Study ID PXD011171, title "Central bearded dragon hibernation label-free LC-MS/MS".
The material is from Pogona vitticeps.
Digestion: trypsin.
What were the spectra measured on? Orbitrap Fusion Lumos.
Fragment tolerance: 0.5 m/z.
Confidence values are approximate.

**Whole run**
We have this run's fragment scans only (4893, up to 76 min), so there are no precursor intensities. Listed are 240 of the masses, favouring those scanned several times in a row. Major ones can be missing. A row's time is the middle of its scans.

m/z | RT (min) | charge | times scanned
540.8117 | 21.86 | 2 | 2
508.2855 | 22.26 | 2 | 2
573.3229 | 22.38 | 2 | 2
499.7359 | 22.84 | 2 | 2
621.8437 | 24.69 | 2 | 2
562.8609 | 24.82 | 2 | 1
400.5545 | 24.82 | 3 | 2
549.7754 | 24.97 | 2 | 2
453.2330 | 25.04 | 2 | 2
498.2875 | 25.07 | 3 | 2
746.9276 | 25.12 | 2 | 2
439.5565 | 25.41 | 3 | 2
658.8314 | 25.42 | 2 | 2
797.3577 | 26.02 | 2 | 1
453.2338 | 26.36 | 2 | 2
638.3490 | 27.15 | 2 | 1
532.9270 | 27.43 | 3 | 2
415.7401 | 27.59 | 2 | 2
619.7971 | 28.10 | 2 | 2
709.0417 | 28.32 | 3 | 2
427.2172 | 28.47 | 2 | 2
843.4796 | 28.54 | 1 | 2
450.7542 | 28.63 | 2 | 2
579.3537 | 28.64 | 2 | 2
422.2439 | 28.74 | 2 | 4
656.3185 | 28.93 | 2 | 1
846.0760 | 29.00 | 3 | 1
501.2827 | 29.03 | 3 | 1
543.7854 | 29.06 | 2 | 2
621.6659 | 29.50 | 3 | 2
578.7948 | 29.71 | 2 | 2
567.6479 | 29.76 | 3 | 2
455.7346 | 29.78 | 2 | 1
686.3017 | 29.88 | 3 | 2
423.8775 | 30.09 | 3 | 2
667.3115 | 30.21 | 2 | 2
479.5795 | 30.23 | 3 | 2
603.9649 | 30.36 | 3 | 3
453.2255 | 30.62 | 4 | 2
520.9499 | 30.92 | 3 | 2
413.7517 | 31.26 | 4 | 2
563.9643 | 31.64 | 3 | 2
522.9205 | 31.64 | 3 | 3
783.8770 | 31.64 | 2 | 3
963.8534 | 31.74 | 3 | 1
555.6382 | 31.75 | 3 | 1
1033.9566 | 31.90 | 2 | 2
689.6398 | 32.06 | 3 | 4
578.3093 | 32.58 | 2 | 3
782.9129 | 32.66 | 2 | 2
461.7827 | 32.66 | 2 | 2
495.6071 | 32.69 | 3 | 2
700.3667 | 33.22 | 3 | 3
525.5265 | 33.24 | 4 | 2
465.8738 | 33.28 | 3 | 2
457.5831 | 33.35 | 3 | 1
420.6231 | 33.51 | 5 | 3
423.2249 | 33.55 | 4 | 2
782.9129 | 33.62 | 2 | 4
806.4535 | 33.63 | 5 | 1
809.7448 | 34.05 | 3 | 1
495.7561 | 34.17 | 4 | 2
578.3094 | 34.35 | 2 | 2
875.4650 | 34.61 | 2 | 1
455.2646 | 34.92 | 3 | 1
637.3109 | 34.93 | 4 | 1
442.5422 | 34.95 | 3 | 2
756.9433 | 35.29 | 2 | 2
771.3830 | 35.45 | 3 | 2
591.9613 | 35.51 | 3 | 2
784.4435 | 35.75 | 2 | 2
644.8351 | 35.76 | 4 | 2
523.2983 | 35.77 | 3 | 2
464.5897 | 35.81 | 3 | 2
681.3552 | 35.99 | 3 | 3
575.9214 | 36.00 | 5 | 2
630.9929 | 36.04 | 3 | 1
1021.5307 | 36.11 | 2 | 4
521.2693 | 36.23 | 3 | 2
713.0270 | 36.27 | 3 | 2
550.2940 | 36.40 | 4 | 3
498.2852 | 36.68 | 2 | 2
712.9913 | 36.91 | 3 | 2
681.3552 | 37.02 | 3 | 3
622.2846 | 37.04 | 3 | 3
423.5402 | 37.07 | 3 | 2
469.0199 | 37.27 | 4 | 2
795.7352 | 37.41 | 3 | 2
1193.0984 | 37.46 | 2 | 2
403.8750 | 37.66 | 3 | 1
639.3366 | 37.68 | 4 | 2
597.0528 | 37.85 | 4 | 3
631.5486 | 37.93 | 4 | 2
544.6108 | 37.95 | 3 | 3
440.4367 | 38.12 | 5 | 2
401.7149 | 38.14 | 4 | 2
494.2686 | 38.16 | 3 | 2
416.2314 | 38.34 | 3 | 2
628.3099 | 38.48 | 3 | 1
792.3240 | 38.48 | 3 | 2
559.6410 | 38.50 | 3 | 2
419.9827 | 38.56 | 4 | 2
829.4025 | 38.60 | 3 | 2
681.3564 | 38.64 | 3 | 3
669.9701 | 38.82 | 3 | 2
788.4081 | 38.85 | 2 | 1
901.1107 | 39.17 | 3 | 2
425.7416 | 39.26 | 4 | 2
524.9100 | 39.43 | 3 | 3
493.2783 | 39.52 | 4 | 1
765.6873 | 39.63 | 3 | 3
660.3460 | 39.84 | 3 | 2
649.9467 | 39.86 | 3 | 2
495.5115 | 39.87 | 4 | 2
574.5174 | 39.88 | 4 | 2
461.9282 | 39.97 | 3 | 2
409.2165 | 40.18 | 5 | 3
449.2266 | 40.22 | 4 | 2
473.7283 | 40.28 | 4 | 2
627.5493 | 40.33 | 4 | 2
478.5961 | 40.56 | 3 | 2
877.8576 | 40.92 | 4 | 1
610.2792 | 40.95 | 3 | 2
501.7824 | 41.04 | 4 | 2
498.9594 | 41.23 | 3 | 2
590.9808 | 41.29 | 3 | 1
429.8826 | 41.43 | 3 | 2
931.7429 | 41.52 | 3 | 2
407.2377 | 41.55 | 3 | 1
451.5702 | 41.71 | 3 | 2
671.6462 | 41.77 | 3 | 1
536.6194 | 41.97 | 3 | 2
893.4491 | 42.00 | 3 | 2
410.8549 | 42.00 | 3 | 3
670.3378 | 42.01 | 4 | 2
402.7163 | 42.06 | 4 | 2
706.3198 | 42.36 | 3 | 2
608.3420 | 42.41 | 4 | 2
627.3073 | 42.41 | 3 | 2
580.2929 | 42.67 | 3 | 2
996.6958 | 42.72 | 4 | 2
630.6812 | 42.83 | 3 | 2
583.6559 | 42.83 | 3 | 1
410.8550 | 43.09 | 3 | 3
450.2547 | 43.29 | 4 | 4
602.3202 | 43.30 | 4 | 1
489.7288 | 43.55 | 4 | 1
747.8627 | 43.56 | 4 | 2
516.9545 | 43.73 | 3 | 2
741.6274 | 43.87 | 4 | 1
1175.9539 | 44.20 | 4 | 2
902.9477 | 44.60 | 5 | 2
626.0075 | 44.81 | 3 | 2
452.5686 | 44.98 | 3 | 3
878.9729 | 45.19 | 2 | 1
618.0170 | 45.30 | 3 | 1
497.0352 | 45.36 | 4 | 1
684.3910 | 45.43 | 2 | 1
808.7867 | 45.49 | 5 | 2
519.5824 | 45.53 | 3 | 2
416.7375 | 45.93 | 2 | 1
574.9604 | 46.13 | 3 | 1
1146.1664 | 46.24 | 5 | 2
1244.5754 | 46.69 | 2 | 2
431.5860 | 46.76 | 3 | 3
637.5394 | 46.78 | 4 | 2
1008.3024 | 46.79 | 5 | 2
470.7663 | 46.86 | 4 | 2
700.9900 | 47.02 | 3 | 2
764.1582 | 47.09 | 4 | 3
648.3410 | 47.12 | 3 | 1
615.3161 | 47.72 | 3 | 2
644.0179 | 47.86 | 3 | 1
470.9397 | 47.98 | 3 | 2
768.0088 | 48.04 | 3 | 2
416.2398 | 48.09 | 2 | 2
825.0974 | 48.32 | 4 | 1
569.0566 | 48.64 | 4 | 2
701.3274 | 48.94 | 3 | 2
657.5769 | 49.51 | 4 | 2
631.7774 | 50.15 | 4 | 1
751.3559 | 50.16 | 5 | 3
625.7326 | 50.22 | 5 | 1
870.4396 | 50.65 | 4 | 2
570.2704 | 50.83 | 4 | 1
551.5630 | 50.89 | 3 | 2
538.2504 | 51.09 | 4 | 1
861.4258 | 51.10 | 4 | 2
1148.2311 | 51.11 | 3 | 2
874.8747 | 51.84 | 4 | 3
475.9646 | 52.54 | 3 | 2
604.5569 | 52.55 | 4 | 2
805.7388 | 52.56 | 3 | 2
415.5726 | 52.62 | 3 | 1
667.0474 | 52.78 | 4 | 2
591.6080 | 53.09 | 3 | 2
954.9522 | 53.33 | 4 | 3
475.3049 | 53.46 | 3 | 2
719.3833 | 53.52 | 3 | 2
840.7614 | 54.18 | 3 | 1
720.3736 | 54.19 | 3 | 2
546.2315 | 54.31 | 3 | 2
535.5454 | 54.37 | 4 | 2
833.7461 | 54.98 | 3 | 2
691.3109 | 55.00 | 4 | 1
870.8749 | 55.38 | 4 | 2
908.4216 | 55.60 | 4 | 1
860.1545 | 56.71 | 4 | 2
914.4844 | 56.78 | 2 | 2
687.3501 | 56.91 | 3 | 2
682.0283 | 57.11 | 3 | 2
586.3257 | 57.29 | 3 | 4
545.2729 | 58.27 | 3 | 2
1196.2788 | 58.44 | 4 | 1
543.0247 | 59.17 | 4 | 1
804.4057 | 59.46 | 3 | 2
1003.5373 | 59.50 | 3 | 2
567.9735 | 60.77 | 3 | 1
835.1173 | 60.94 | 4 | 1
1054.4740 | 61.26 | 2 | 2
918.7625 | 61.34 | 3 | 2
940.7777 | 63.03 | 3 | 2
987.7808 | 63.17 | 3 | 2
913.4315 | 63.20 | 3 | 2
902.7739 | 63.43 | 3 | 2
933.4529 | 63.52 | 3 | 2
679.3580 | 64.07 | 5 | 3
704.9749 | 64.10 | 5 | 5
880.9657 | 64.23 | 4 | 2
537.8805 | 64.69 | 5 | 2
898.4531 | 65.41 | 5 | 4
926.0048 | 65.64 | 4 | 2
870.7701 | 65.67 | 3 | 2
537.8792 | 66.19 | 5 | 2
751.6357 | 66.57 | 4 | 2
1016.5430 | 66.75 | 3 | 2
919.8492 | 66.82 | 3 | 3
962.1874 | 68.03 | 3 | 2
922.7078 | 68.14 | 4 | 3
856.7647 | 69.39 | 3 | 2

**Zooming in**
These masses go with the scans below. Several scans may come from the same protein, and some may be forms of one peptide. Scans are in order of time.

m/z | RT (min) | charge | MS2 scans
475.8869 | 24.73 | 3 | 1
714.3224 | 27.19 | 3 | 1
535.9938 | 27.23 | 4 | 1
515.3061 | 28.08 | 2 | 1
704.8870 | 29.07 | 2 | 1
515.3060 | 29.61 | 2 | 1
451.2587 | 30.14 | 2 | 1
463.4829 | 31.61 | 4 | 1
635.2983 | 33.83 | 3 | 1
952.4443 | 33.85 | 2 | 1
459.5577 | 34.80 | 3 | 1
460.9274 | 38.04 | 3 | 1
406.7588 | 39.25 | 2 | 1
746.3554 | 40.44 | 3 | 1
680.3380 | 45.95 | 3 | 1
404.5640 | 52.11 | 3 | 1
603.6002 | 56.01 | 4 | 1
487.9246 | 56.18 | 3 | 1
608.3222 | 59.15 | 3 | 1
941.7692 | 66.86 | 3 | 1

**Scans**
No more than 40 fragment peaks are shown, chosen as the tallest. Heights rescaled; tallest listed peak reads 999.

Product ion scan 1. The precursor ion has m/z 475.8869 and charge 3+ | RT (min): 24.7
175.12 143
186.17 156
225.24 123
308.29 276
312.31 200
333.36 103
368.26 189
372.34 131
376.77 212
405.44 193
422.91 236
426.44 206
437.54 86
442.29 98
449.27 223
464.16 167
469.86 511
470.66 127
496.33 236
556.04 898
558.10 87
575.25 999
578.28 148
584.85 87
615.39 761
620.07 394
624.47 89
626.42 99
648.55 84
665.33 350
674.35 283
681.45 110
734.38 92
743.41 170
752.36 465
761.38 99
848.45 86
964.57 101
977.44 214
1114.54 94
Peaks accounted for:
  175.12 y(1)
  312.31 y(2)
  449.27 y(3)
  225.24 y(3)++
  578.28 y(4)
  665.33 y(5)
  333.36 y(5)++
  752.36 y(6)
  376.77 y(6)++
  426.44 y(7)++
  575.25 b(5)
  674.35 b(6)
  761.38 b(7)
  848.45 b(8)
  977.44 b(9)
  1114.54 b(10)
  734.38 y(6)-H2O
  442.29 b(4)-H2O
  372.34 b(7)-H2O++ or b(10)+++
  626.42 b(11)++ or y(11)-H2O++
  469.86 parent-H2O+++
Leading candidate: RSESDVSSEHHR [secure]
Protein: Serine/threonine-protein kinase BRSK1 (BRSK1, A0A6J0TJ53)

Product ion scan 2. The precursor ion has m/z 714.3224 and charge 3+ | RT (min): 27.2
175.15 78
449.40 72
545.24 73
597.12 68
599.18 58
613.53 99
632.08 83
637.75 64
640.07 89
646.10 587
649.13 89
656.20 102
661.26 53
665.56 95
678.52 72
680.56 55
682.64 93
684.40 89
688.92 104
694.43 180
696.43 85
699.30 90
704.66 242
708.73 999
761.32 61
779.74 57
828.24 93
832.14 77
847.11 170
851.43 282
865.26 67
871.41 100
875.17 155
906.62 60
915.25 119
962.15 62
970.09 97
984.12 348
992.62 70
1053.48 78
Relative to scan 1, the neutral mass is about 715.31 Da heavier. The peaks in common include that scan's y(1), y(3) and y(5).
Peaks accounted for:
  175.15 y(1)
  449.40 y(3)
  665.56 y(5)
  851.43 y(7)
  1053.48 y(9)
  632.08 y(16)+++
  545.24 b(9)++
  646.10 b(11)++
  847.11 b(15)++
  915.25 b(16)++
  984.12 b(17)++
  699.30 b(6)-NH3
  906.62 b(16)-H2O++
  708.73 parent-H2O+++
Leading candidate: SC(+57.02)QPSRRSESDVSSEHHR [probable]
Protein: Serine/threonine-protein kinase BRSK1 (BRSK1, A0A6J0TJ53)

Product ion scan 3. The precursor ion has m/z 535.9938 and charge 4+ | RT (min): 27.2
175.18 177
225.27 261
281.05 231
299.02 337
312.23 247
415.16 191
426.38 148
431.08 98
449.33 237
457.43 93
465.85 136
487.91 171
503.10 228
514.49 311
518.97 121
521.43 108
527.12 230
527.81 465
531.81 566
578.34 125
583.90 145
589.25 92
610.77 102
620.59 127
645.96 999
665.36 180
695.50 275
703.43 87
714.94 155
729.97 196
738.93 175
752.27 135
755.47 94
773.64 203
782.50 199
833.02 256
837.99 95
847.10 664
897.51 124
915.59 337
Same neutral mass as scan 2, in a different charge state and at about the same time. Shared peaks include scan 2's b(11)++, b(15)++, b(16)++, y(1), y(3) and y(5).
Peaks accounted for:
  175.18 y(1)
  312.23 y(2)
  449.33 y(3)
  225.27 y(3)++
  578.34 y(4)
  665.36 y(5)
  752.27 y(6)
  426.38 y(7)++
  645.96 b(11)++
  695.50 b(12)++
  738.93 b(13)++
  847.10 b(15)++
  915.59 b(16)++
  610.77 b(16)+++
  729.97 b(13)-H2O++
  837.99 b(15)-H2O++
  431.08 b(11)+++ or y(3)-H2O
  782.50 b(14)++ or y(13)-H2O++
  531.81 parent-H2O++++
Leading candidate: SC(+57.02)QPSRRSESDVSSEHHR [secure]
Protein: Serine/threonine-protein kinase BRSK1 (BRSK1, A0A6J0TJ53)

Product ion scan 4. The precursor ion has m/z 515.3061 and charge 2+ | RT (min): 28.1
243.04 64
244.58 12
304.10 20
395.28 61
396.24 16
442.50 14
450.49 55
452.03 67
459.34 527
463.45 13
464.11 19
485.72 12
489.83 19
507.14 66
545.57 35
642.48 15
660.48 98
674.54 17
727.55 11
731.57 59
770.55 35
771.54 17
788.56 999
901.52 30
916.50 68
Peaks accounted for:
  545.57 y(4)
  731.57 y(6)
  788.56 y(7)
  727.55 b(7)
  770.55 y(7)-H2O
Leading candidate: IKGGEIERK [secure]
Protein: Neurogranin (NRGN, A0A6J0V4Q9)

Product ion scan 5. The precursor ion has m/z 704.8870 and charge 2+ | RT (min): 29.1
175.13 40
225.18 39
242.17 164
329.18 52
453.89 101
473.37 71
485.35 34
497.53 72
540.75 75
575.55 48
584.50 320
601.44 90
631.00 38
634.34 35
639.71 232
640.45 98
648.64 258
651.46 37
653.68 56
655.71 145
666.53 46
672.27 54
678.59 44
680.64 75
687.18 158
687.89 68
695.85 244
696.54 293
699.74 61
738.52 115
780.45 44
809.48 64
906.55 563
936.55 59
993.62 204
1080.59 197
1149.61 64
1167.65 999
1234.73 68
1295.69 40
Peaks accounted for:
  175.13 y(1)
  473.37 y(4)
  601.44 y(5)
  738.52 y(6)
  809.48 y(7)
  906.55 y(8)
  453.89 y(8)++
  993.62 y(9)
  497.53 y(9)++
  1080.59 y(10)
  540.75 y(10)++
  1167.65 y(11)
  584.50 y(11)++
  1295.69 y(12)
  648.64 y(12)++
  242.17 b(2)
  329.18 b(3)
  936.55 b(9)
  1234.73 b(12)
  1149.61 y(11)-H2O
  225.18 b(2)-NH3
  485.35 b(5)-H2O
  780.45 a(8)
  695.85 parent-H2O++
Leading candidate: IQSSSPAHKNLAR [secure]
Protein: Zinc finger C2HC domain-containing protein 1A (ZC2HC1A, A0ABM5GBY0)

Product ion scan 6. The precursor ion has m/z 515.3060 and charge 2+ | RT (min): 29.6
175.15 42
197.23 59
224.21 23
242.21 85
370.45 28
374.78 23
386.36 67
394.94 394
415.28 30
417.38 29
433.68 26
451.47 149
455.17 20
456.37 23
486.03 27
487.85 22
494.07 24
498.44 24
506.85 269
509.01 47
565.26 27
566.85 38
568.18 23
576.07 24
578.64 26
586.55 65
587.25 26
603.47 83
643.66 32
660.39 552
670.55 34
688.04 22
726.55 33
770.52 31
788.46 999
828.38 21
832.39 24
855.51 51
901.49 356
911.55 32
Peaks accounted for:
  175.15 y(1)
  417.38 y(3)
  603.47 y(5)
  660.39 y(6)
  788.46 y(7)
  394.94 y(7)++
  901.49 y(8)
  451.47 y(8)++
  242.21 b(2)
  370.45 b(3)
  726.55 b(7)
  855.51 b(8)
  770.52 y(7)-H2O
  224.21 b(2)-H2O
  456.37 a(5)
Leading candidate: KIKGGEIER [secure]
Protein: Neurogranin (NRGN, A0A6J0V4Q9)

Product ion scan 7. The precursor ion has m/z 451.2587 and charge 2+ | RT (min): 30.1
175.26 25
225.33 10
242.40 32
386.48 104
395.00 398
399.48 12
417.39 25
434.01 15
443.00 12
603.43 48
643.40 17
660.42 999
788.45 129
Relative to scan 6, the neutral mass is about 128.09 Da lighter. Recurring here: that scan's y(1), y(3), y(5), y(6), y(7) and y(7)++. Moved by the same mass: that scan's b(3) to 242.40 (b(2) here).
Peaks accounted for:
  175.26 y(1)
  417.39 y(3)
  603.43 y(5)
  660.42 y(6)
  788.45 y(7)
  395.00 y(7)++
  242.40 b(2)
  643.40 y(6)-NH3
  225.33 b(2)-NH3
Leading candidate: IKGGEIER [secure]
Protein: Neurogranin (NRGN, A0A6J0V4Q9)

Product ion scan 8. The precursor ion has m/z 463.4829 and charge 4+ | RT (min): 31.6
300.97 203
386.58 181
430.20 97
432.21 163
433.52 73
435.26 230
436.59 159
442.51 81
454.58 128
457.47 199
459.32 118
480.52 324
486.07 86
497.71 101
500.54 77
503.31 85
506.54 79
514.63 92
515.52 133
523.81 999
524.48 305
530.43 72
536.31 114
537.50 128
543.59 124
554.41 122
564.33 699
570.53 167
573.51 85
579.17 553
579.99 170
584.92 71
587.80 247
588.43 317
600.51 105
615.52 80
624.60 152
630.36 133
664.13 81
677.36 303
Peaks accounted for:
  457.47 y(4)
  480.52 y(9)++
  523.81 y(10)++
  587.80 y(11)++
  435.26 b(3)
  564.33 b(4)
  677.36 b(5)
  459.32 parent-H2O++++
Leading candidate: RYDELQSSSGRDGKPR [probable]
Protein: Protein furry homolog isoform X1 (FRY, A0ABM5FWT4)

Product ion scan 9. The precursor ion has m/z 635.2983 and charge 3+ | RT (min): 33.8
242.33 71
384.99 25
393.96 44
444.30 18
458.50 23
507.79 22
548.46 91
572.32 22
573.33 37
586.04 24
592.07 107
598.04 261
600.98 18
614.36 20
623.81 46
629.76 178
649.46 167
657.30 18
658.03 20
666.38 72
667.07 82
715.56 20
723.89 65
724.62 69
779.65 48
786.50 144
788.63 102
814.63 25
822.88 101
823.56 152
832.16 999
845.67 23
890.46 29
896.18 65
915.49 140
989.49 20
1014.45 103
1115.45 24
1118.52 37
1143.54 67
Peaks accounted for:
  548.46 y(5)
  649.46 y(6)
  786.50 y(7)
  393.96 y(7)++
  915.49 y(8)
  1014.45 y(9)
  507.79 y(9)++
  1143.54 y(10)
  572.32 y(10)++
  666.38 y(12)++
  723.89 y(13)++
  788.63 y(14)++
  832.16 y(15)++
  896.18 y(16)++
  598.04 y(16)+++
  242.33 b(2)
  573.33 b(5)
  890.46 b(8)
  989.49 b(9)
  1118.52 b(10)
  822.88 y(15)-H2O++
Leading candidate: LKSEDGMEVEHTGTQSR [secure]
Protein: Neuroblast differentiation-associated protein AHNAK (AHNAK, A0ABM5F573)

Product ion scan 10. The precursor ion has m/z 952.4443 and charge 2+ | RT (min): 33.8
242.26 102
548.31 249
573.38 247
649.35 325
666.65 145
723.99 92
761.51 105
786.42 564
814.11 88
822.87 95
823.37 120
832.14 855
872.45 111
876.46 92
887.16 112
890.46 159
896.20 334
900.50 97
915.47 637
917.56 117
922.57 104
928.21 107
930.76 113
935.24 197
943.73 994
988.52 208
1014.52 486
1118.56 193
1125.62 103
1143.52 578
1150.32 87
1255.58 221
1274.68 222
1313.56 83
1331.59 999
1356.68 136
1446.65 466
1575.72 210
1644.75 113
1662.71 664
Same neutral mass as scan 9, at another charge and at about the same time. The peaks in common include scan 9's y(7), y(8), y(9), y(10), y(12)++, y(13)++, y(15)++ and y(16)++.
Peaks accounted for:
  548.31 y(5)
  649.35 y(6)
  786.42 y(7)
  915.47 y(8)
  1014.52 y(9)
  1143.52 y(10)
  1274.68 y(11)
  1331.59 y(12)
  666.65 y(12)++
  1446.65 y(13)
  723.99 y(13)++
  1575.72 y(14)
  1662.71 y(15)
  832.14 y(15)++
  896.20 y(16)++
  242.26 b(2)
  573.38 b(5)
  761.51 b(7)
  890.46 b(8)
  1118.56 b(10)
  1255.58 b(11)
  1356.68 b(12)
  1125.62 y(10)-H2O
  1313.56 y(12)-H2O
  1644.75 y(15)-H2O
  822.87 y(15)-H2O++
  887.16 y(16)-H2O++
  872.45 b(8)-H2O
  943.73 parent-H2O++
Leading candidate: LKSEDGMEVEHTGTQSR [secure]
Protein: Neuroblast differentiation-associated protein AHNAK (AHNAK, A0ABM5F573)

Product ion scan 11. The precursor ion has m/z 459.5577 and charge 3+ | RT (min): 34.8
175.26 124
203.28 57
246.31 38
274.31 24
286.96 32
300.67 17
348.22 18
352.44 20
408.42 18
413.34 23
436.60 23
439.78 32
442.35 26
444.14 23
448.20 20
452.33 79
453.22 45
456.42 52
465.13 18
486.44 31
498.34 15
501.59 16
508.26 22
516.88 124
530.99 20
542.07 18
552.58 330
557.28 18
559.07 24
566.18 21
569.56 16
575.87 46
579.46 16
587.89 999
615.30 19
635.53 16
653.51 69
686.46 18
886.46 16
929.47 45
Peaks accounted for:
  175.26 y(1)
  352.44 y(6)++
  452.33 y(8)++
  516.88 y(9)++
  552.58 y(10)++
  587.89 y(11)++
  653.51 y(12)++
  203.28 b(2)
  274.31 b(3)
  456.42 b(5)-H2O
Leading candidate: AMAAEAEATREAR [secure]
Protein: Stomatin (LOC110082937, A0A6J0U7B5)

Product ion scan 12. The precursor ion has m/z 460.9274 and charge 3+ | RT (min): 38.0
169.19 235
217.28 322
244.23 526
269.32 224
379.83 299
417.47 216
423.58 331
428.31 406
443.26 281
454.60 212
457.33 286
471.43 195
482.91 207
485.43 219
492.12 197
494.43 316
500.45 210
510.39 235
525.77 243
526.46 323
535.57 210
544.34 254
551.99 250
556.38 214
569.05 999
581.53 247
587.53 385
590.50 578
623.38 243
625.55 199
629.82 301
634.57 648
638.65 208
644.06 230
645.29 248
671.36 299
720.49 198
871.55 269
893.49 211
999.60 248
Peaks accounted for:
  244.23 y(2)
  428.31 y(4)
  671.36 y(6)
  871.55 y(8)
  999.60 y(9)
  500.45 y(9)++
  569.05 y(10)++
  634.57 y(11)++
  423.58 y(11)+++
  510.39 b(4)
  625.55 y(11)-H2O++
  217.28 a(2)
  379.83 y(10)+++ or b(10)+++
Leading candidate: IMHQTVKDLAPK [secure]
Protein: hexokinase (LOC110086784, A0A6J0UWE8)

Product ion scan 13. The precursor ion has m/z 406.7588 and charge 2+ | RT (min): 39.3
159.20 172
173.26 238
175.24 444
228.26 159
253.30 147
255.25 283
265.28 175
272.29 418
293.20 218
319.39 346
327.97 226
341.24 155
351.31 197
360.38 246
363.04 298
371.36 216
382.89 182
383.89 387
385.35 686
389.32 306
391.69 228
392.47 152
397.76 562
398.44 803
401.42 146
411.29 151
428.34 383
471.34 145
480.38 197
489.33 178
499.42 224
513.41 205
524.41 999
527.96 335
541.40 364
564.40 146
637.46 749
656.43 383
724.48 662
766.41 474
Peaks accounted for:
  175.24 y(1)
  385.35 y(3)
  541.40 y(4)
  327.97 y(5)++
  159.20 b(2)
  428.34 b(4)
  411.29 b(4)-NH3
  513.41 a(5)
  255.25 y(2)-NH3 or b(3)-NH3
  272.29 y(2) or b(3)
  524.41 b(5)-NH3 or y(4)-NH3
  397.76 parent-H2O++
Leading candidate: TGLRLPR [probable]
Protein: Delta-like protein (LOC110075718, A0ABM5ERS4)

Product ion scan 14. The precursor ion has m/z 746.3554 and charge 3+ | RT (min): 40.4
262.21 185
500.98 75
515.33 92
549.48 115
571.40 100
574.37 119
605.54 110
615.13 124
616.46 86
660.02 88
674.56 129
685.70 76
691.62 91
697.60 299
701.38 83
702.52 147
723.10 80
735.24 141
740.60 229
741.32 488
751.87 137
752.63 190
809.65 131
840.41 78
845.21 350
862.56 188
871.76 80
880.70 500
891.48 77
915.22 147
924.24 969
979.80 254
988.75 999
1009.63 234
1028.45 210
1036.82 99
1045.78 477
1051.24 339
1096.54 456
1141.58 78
Peaks accounted for:
  574.37 y(5)
  702.52 y(6)
  862.56 y(7)
  1009.63 y(8)
  1096.54 y(9)
  605.54 y(10)++
  751.87 y(12)++
  809.65 y(13)++
  845.21 y(14)++
  880.70 y(15)++
  924.24 y(16)++
  616.46 y(16)+++
  988.75 y(17)++
  1045.78 y(18)++
  697.60 y(18)+++
  262.21 b(2)
  735.24 b(7)
  891.48 b(8)
  1028.45 b(9)
  1141.58 b(10)
  571.40 b(10)++
  615.13 b(11)++
  871.76 y(15)-H2O++
  915.22 y(16)-H2O++
  979.80 y(17)-H2O++
  1036.82 y(18)-H2O++
  740.60 parent-H2O+++
Leading candidate: FNESAADRHISFC(+57.02)KEQAAR [secure]
Protein: Zinc finger C2HC domain-containing protein 1A (ZC2HC1A, A0ABM5GBY0)

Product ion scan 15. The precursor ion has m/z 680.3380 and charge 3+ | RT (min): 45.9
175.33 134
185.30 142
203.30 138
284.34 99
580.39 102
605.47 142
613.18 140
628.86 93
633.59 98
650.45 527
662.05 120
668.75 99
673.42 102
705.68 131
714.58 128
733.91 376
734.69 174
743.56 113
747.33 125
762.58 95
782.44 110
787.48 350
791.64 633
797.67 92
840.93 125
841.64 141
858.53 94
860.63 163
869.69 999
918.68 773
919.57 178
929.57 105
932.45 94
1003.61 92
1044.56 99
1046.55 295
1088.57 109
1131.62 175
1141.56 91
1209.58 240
Peaks accounted for:
  175.33 y(1)
  650.45 y(5)
  787.48 y(6)
  918.68 y(7)
  1046.55 y(8)
  1209.58 y(9)
  605.47 y(9)++
  662.05 y(10)++
  705.68 y(11)++
  733.91 y(12)++
  791.64 y(13)++
  840.93 y(14)++
  869.69 y(15)++
  580.39 y(15)+++
  613.18 y(16)+++
  203.30 b(2)
  782.44 y(13)-H2O++
  860.63 y(15)-H2O++
  185.30 b(2)-H2O
  284.34 b(3)-H2O
  919.57 y(7) M+1
Leading candidate: TTVGVDGSLYKMHPQYSR [secure]
Protein: hexokinase (LOC110086784, A0A6J0UWE8)

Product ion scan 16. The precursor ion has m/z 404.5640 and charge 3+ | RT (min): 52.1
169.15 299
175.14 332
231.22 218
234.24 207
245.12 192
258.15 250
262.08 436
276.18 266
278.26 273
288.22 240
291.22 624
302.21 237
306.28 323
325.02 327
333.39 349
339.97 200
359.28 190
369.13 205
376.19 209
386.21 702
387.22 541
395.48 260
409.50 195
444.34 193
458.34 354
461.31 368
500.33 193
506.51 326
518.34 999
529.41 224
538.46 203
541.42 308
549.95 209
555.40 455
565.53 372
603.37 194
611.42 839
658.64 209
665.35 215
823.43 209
Peaks accounted for:
  234.24 y(2)
  291.22 y(3)
  461.31 y(5)
  231.22 y(5)++
  518.34 y(6)
  665.35 y(7)
  333.39 y(7)++
  823.43 y(9)
  549.95 y(11)++
  376.19 b(7)++
  444.34 y(5)-NH3
  529.41 b(5)-H2O
Leading candidate: LKFGTFGGIGSK [secure]
Protein: Neuroblast differentiation-associated protein AHNAK (AHNAK, A0ABM5F573)

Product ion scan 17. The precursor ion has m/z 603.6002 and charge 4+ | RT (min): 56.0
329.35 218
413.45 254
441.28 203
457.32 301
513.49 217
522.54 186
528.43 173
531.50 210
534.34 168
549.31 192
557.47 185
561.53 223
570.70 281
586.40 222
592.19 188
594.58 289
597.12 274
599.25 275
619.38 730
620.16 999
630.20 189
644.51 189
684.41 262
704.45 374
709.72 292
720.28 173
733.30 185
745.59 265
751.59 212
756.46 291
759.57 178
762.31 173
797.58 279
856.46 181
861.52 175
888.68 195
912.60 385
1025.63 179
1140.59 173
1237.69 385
Peaks accounted for:
  329.35 y(3)
  457.32 y(4)
  684.41 y(6)
  797.58 y(7)
  912.60 y(8)
  1025.63 y(9)
  513.49 y(9)++
  1140.59 y(10)
  1237.69 y(11)
  619.38 y(11)++
  413.45 y(11)+++
  888.68 y(16)++
  861.52 b(8)
  531.50 b(10)++
  599.25 parent-H2O++++
Leading candidate: GLHVKTPQISIPDIDLNLKGPR [secure]
Protein: Neuroblast differentiation-associated protein AHNAK (AHNAK, A0ABM5F573)

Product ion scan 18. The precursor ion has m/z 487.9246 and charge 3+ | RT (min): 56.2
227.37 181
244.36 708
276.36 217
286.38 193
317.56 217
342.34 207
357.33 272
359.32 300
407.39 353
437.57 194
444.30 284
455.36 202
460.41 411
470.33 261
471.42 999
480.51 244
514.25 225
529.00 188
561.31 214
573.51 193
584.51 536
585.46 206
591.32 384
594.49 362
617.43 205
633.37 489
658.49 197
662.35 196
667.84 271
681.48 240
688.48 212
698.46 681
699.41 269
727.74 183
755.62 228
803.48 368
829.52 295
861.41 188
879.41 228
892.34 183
Peaks accounted for:
  244.36 y(2)
  357.33 y(3)
  471.42 y(4)
  584.51 y(5)
  698.46 y(6)
  829.52 y(7)
  276.36 b(2)
  407.39 b(3)
  633.37 b(5)
  317.56 b(5)++
  585.46 y(5) M+1
  699.41 y(6) M+1
Leading candidate: FKMPEMNINLPK [secure]
Protein: Neuroblast differentiation-associated protein AHNAK (AHNAK, A0ABM5F573)

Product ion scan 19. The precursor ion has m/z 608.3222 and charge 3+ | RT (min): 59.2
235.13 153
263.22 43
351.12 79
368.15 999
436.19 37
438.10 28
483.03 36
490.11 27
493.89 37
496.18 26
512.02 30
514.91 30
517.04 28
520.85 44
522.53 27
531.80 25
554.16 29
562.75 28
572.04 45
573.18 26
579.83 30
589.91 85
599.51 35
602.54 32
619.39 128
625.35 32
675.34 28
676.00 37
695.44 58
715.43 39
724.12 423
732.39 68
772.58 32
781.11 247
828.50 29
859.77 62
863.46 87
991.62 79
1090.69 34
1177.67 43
Peaks accounted for:
  619.39 y(5)
  732.39 y(6)
  863.46 y(7)
  991.62 y(8)
  1090.69 y(9)
  1177.67 y(10)
  675.34 y(12)++
  724.12 y(13)++
  781.11 y(14)++
  263.22 b(2)
  235.13 a(2)
Leading candidate: DFNPTASVKMLPTFVR [secure]
Protein: hexokinase (LOC110086784, A0A6J0UWE8)

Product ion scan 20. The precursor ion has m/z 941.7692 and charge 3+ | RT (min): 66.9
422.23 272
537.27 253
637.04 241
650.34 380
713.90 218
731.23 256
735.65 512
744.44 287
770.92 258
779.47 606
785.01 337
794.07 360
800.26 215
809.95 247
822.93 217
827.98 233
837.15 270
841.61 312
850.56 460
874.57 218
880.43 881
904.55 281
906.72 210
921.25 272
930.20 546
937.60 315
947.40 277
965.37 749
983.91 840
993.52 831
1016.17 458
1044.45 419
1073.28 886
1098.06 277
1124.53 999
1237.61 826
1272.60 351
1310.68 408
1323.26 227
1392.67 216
Peaks accounted for:
  422.23 y(3)
  537.27 y(4)
  650.34 y(5)
  779.47 y(6)
  880.43 y(7)
  993.52 y(8)
  1124.53 y(9)
  1237.61 y(10)
  930.20 y(17)++
  731.23 b(6)
  965.37 b(8)
  1272.60 b(11)
  637.04 b(11)++
  744.44 b(14)++
  794.07 b(15)++
  850.56 b(16)++
  1323.26 b(24)++
  921.25 y(17)-H2O++
  800.26 b(7)-H2O
  947.40 b(8)-H2O
  1044.45 b(9)-H2O
  785.01 b(15)-H2O++
  841.61 b(16)-H2O++
Leading candidate: MC(+57.02)SSHQSFPPIGTGVLMLTELDSRC(+57.02) [secure]
Protein: Transporter (LOC110076706, A0ABM5GEB2)

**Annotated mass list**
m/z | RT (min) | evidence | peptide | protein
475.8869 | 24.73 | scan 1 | RSESDVSSEHHR | BRSK1
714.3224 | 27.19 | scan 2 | SC(+57.02)QPSRRSESDVSSEHHR | BRSK1
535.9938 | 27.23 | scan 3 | SC(+57.02)QPSRRSESDVSSEHHR | BRSK1
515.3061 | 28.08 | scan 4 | IKGGEIERK | NRGN
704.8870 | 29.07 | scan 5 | IQSSSPAHKNLAR | ZC2HC1A
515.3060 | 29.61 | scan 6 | KIKGGEIER | NRGN
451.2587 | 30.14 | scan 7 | IKGGEIER | NRGN
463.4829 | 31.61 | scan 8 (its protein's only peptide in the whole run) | RYDELQSSSGRDGKPR | FRY (rests on one peptide)
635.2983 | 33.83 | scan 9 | LKSEDGMEVEHTGTQSR | AHNAK
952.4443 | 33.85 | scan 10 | LKSEDGMEVEHTGTQSR | AHNAK
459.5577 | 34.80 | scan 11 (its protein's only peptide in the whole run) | AMAAEAEATREAR | Stomatin (A0A6J0U7B5) (rests on one peptide)
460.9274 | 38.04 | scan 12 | IMHQTVKDLAPK | hexokinase (A0A6J0UWE8)
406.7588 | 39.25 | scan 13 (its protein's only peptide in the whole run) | TGLRLPR | Delta-like protein (A0ABM5ERS4) (rests on one peptide)
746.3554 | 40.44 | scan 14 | FNESAADRHISFC(+57.02)KEQAAR | ZC2HC1A
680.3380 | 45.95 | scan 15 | TTVGVDGSLYKMHPQYSR | hexokinase (A0A6J0UWE8)
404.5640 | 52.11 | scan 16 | LKFGTFGGIGSK | AHNAK
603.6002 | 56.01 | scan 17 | GLHVKTPQISIPDIDLNLKGPR | AHNAK
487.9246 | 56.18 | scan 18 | FKMPEMNINLPK | AHNAK
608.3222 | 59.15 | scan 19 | DFNPTASVKMLPTFVR | hexokinase (A0A6J0UWE8)
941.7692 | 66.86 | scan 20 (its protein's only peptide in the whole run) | MC(+57.02)SSHQSFPPIGTGVLMLTELDSRC(+57.02) | Transporter (A0ABM5GEB2) (rests on one peptide)

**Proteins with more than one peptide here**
- Scans 1, 2 and 3: 2 peptides of Serine/threonine-protein kinase BRSK1 (BRSK1, A0A6J0TJ53). These scans cover residues 672-689 of its 716 residues.
- Scans 4, 6 and 7: 3 peptides of Neurogranin (NRGN, A0A6J0V4Q9). These scans cover residues 45-54 of its 73 residues.
- Scans 5 and 14: 2 peptides of Zinc finger C2HC domain-containing protein 1A (ZC2HC1A, A0ABM5GBY0). These scans cover residues 129-147 and 210-222 of its 322 residues.
- Scans 9, 10, 16, 17 and 18: 4 peptides of Neuroblast differentiation-associated protein AHNAK (AHNAK, A0ABM5F573). These scans cover residues 135-151, 906-927, 3524-3535 and 5547-5558 of its 5616 residues.
- Scans 12, 15 and 19: 3 peptides of hexokinase (LOC110086784, A0A6J0UWE8). These scans cover residues 54-69, 408-425 and 874-885 of its 918 residues.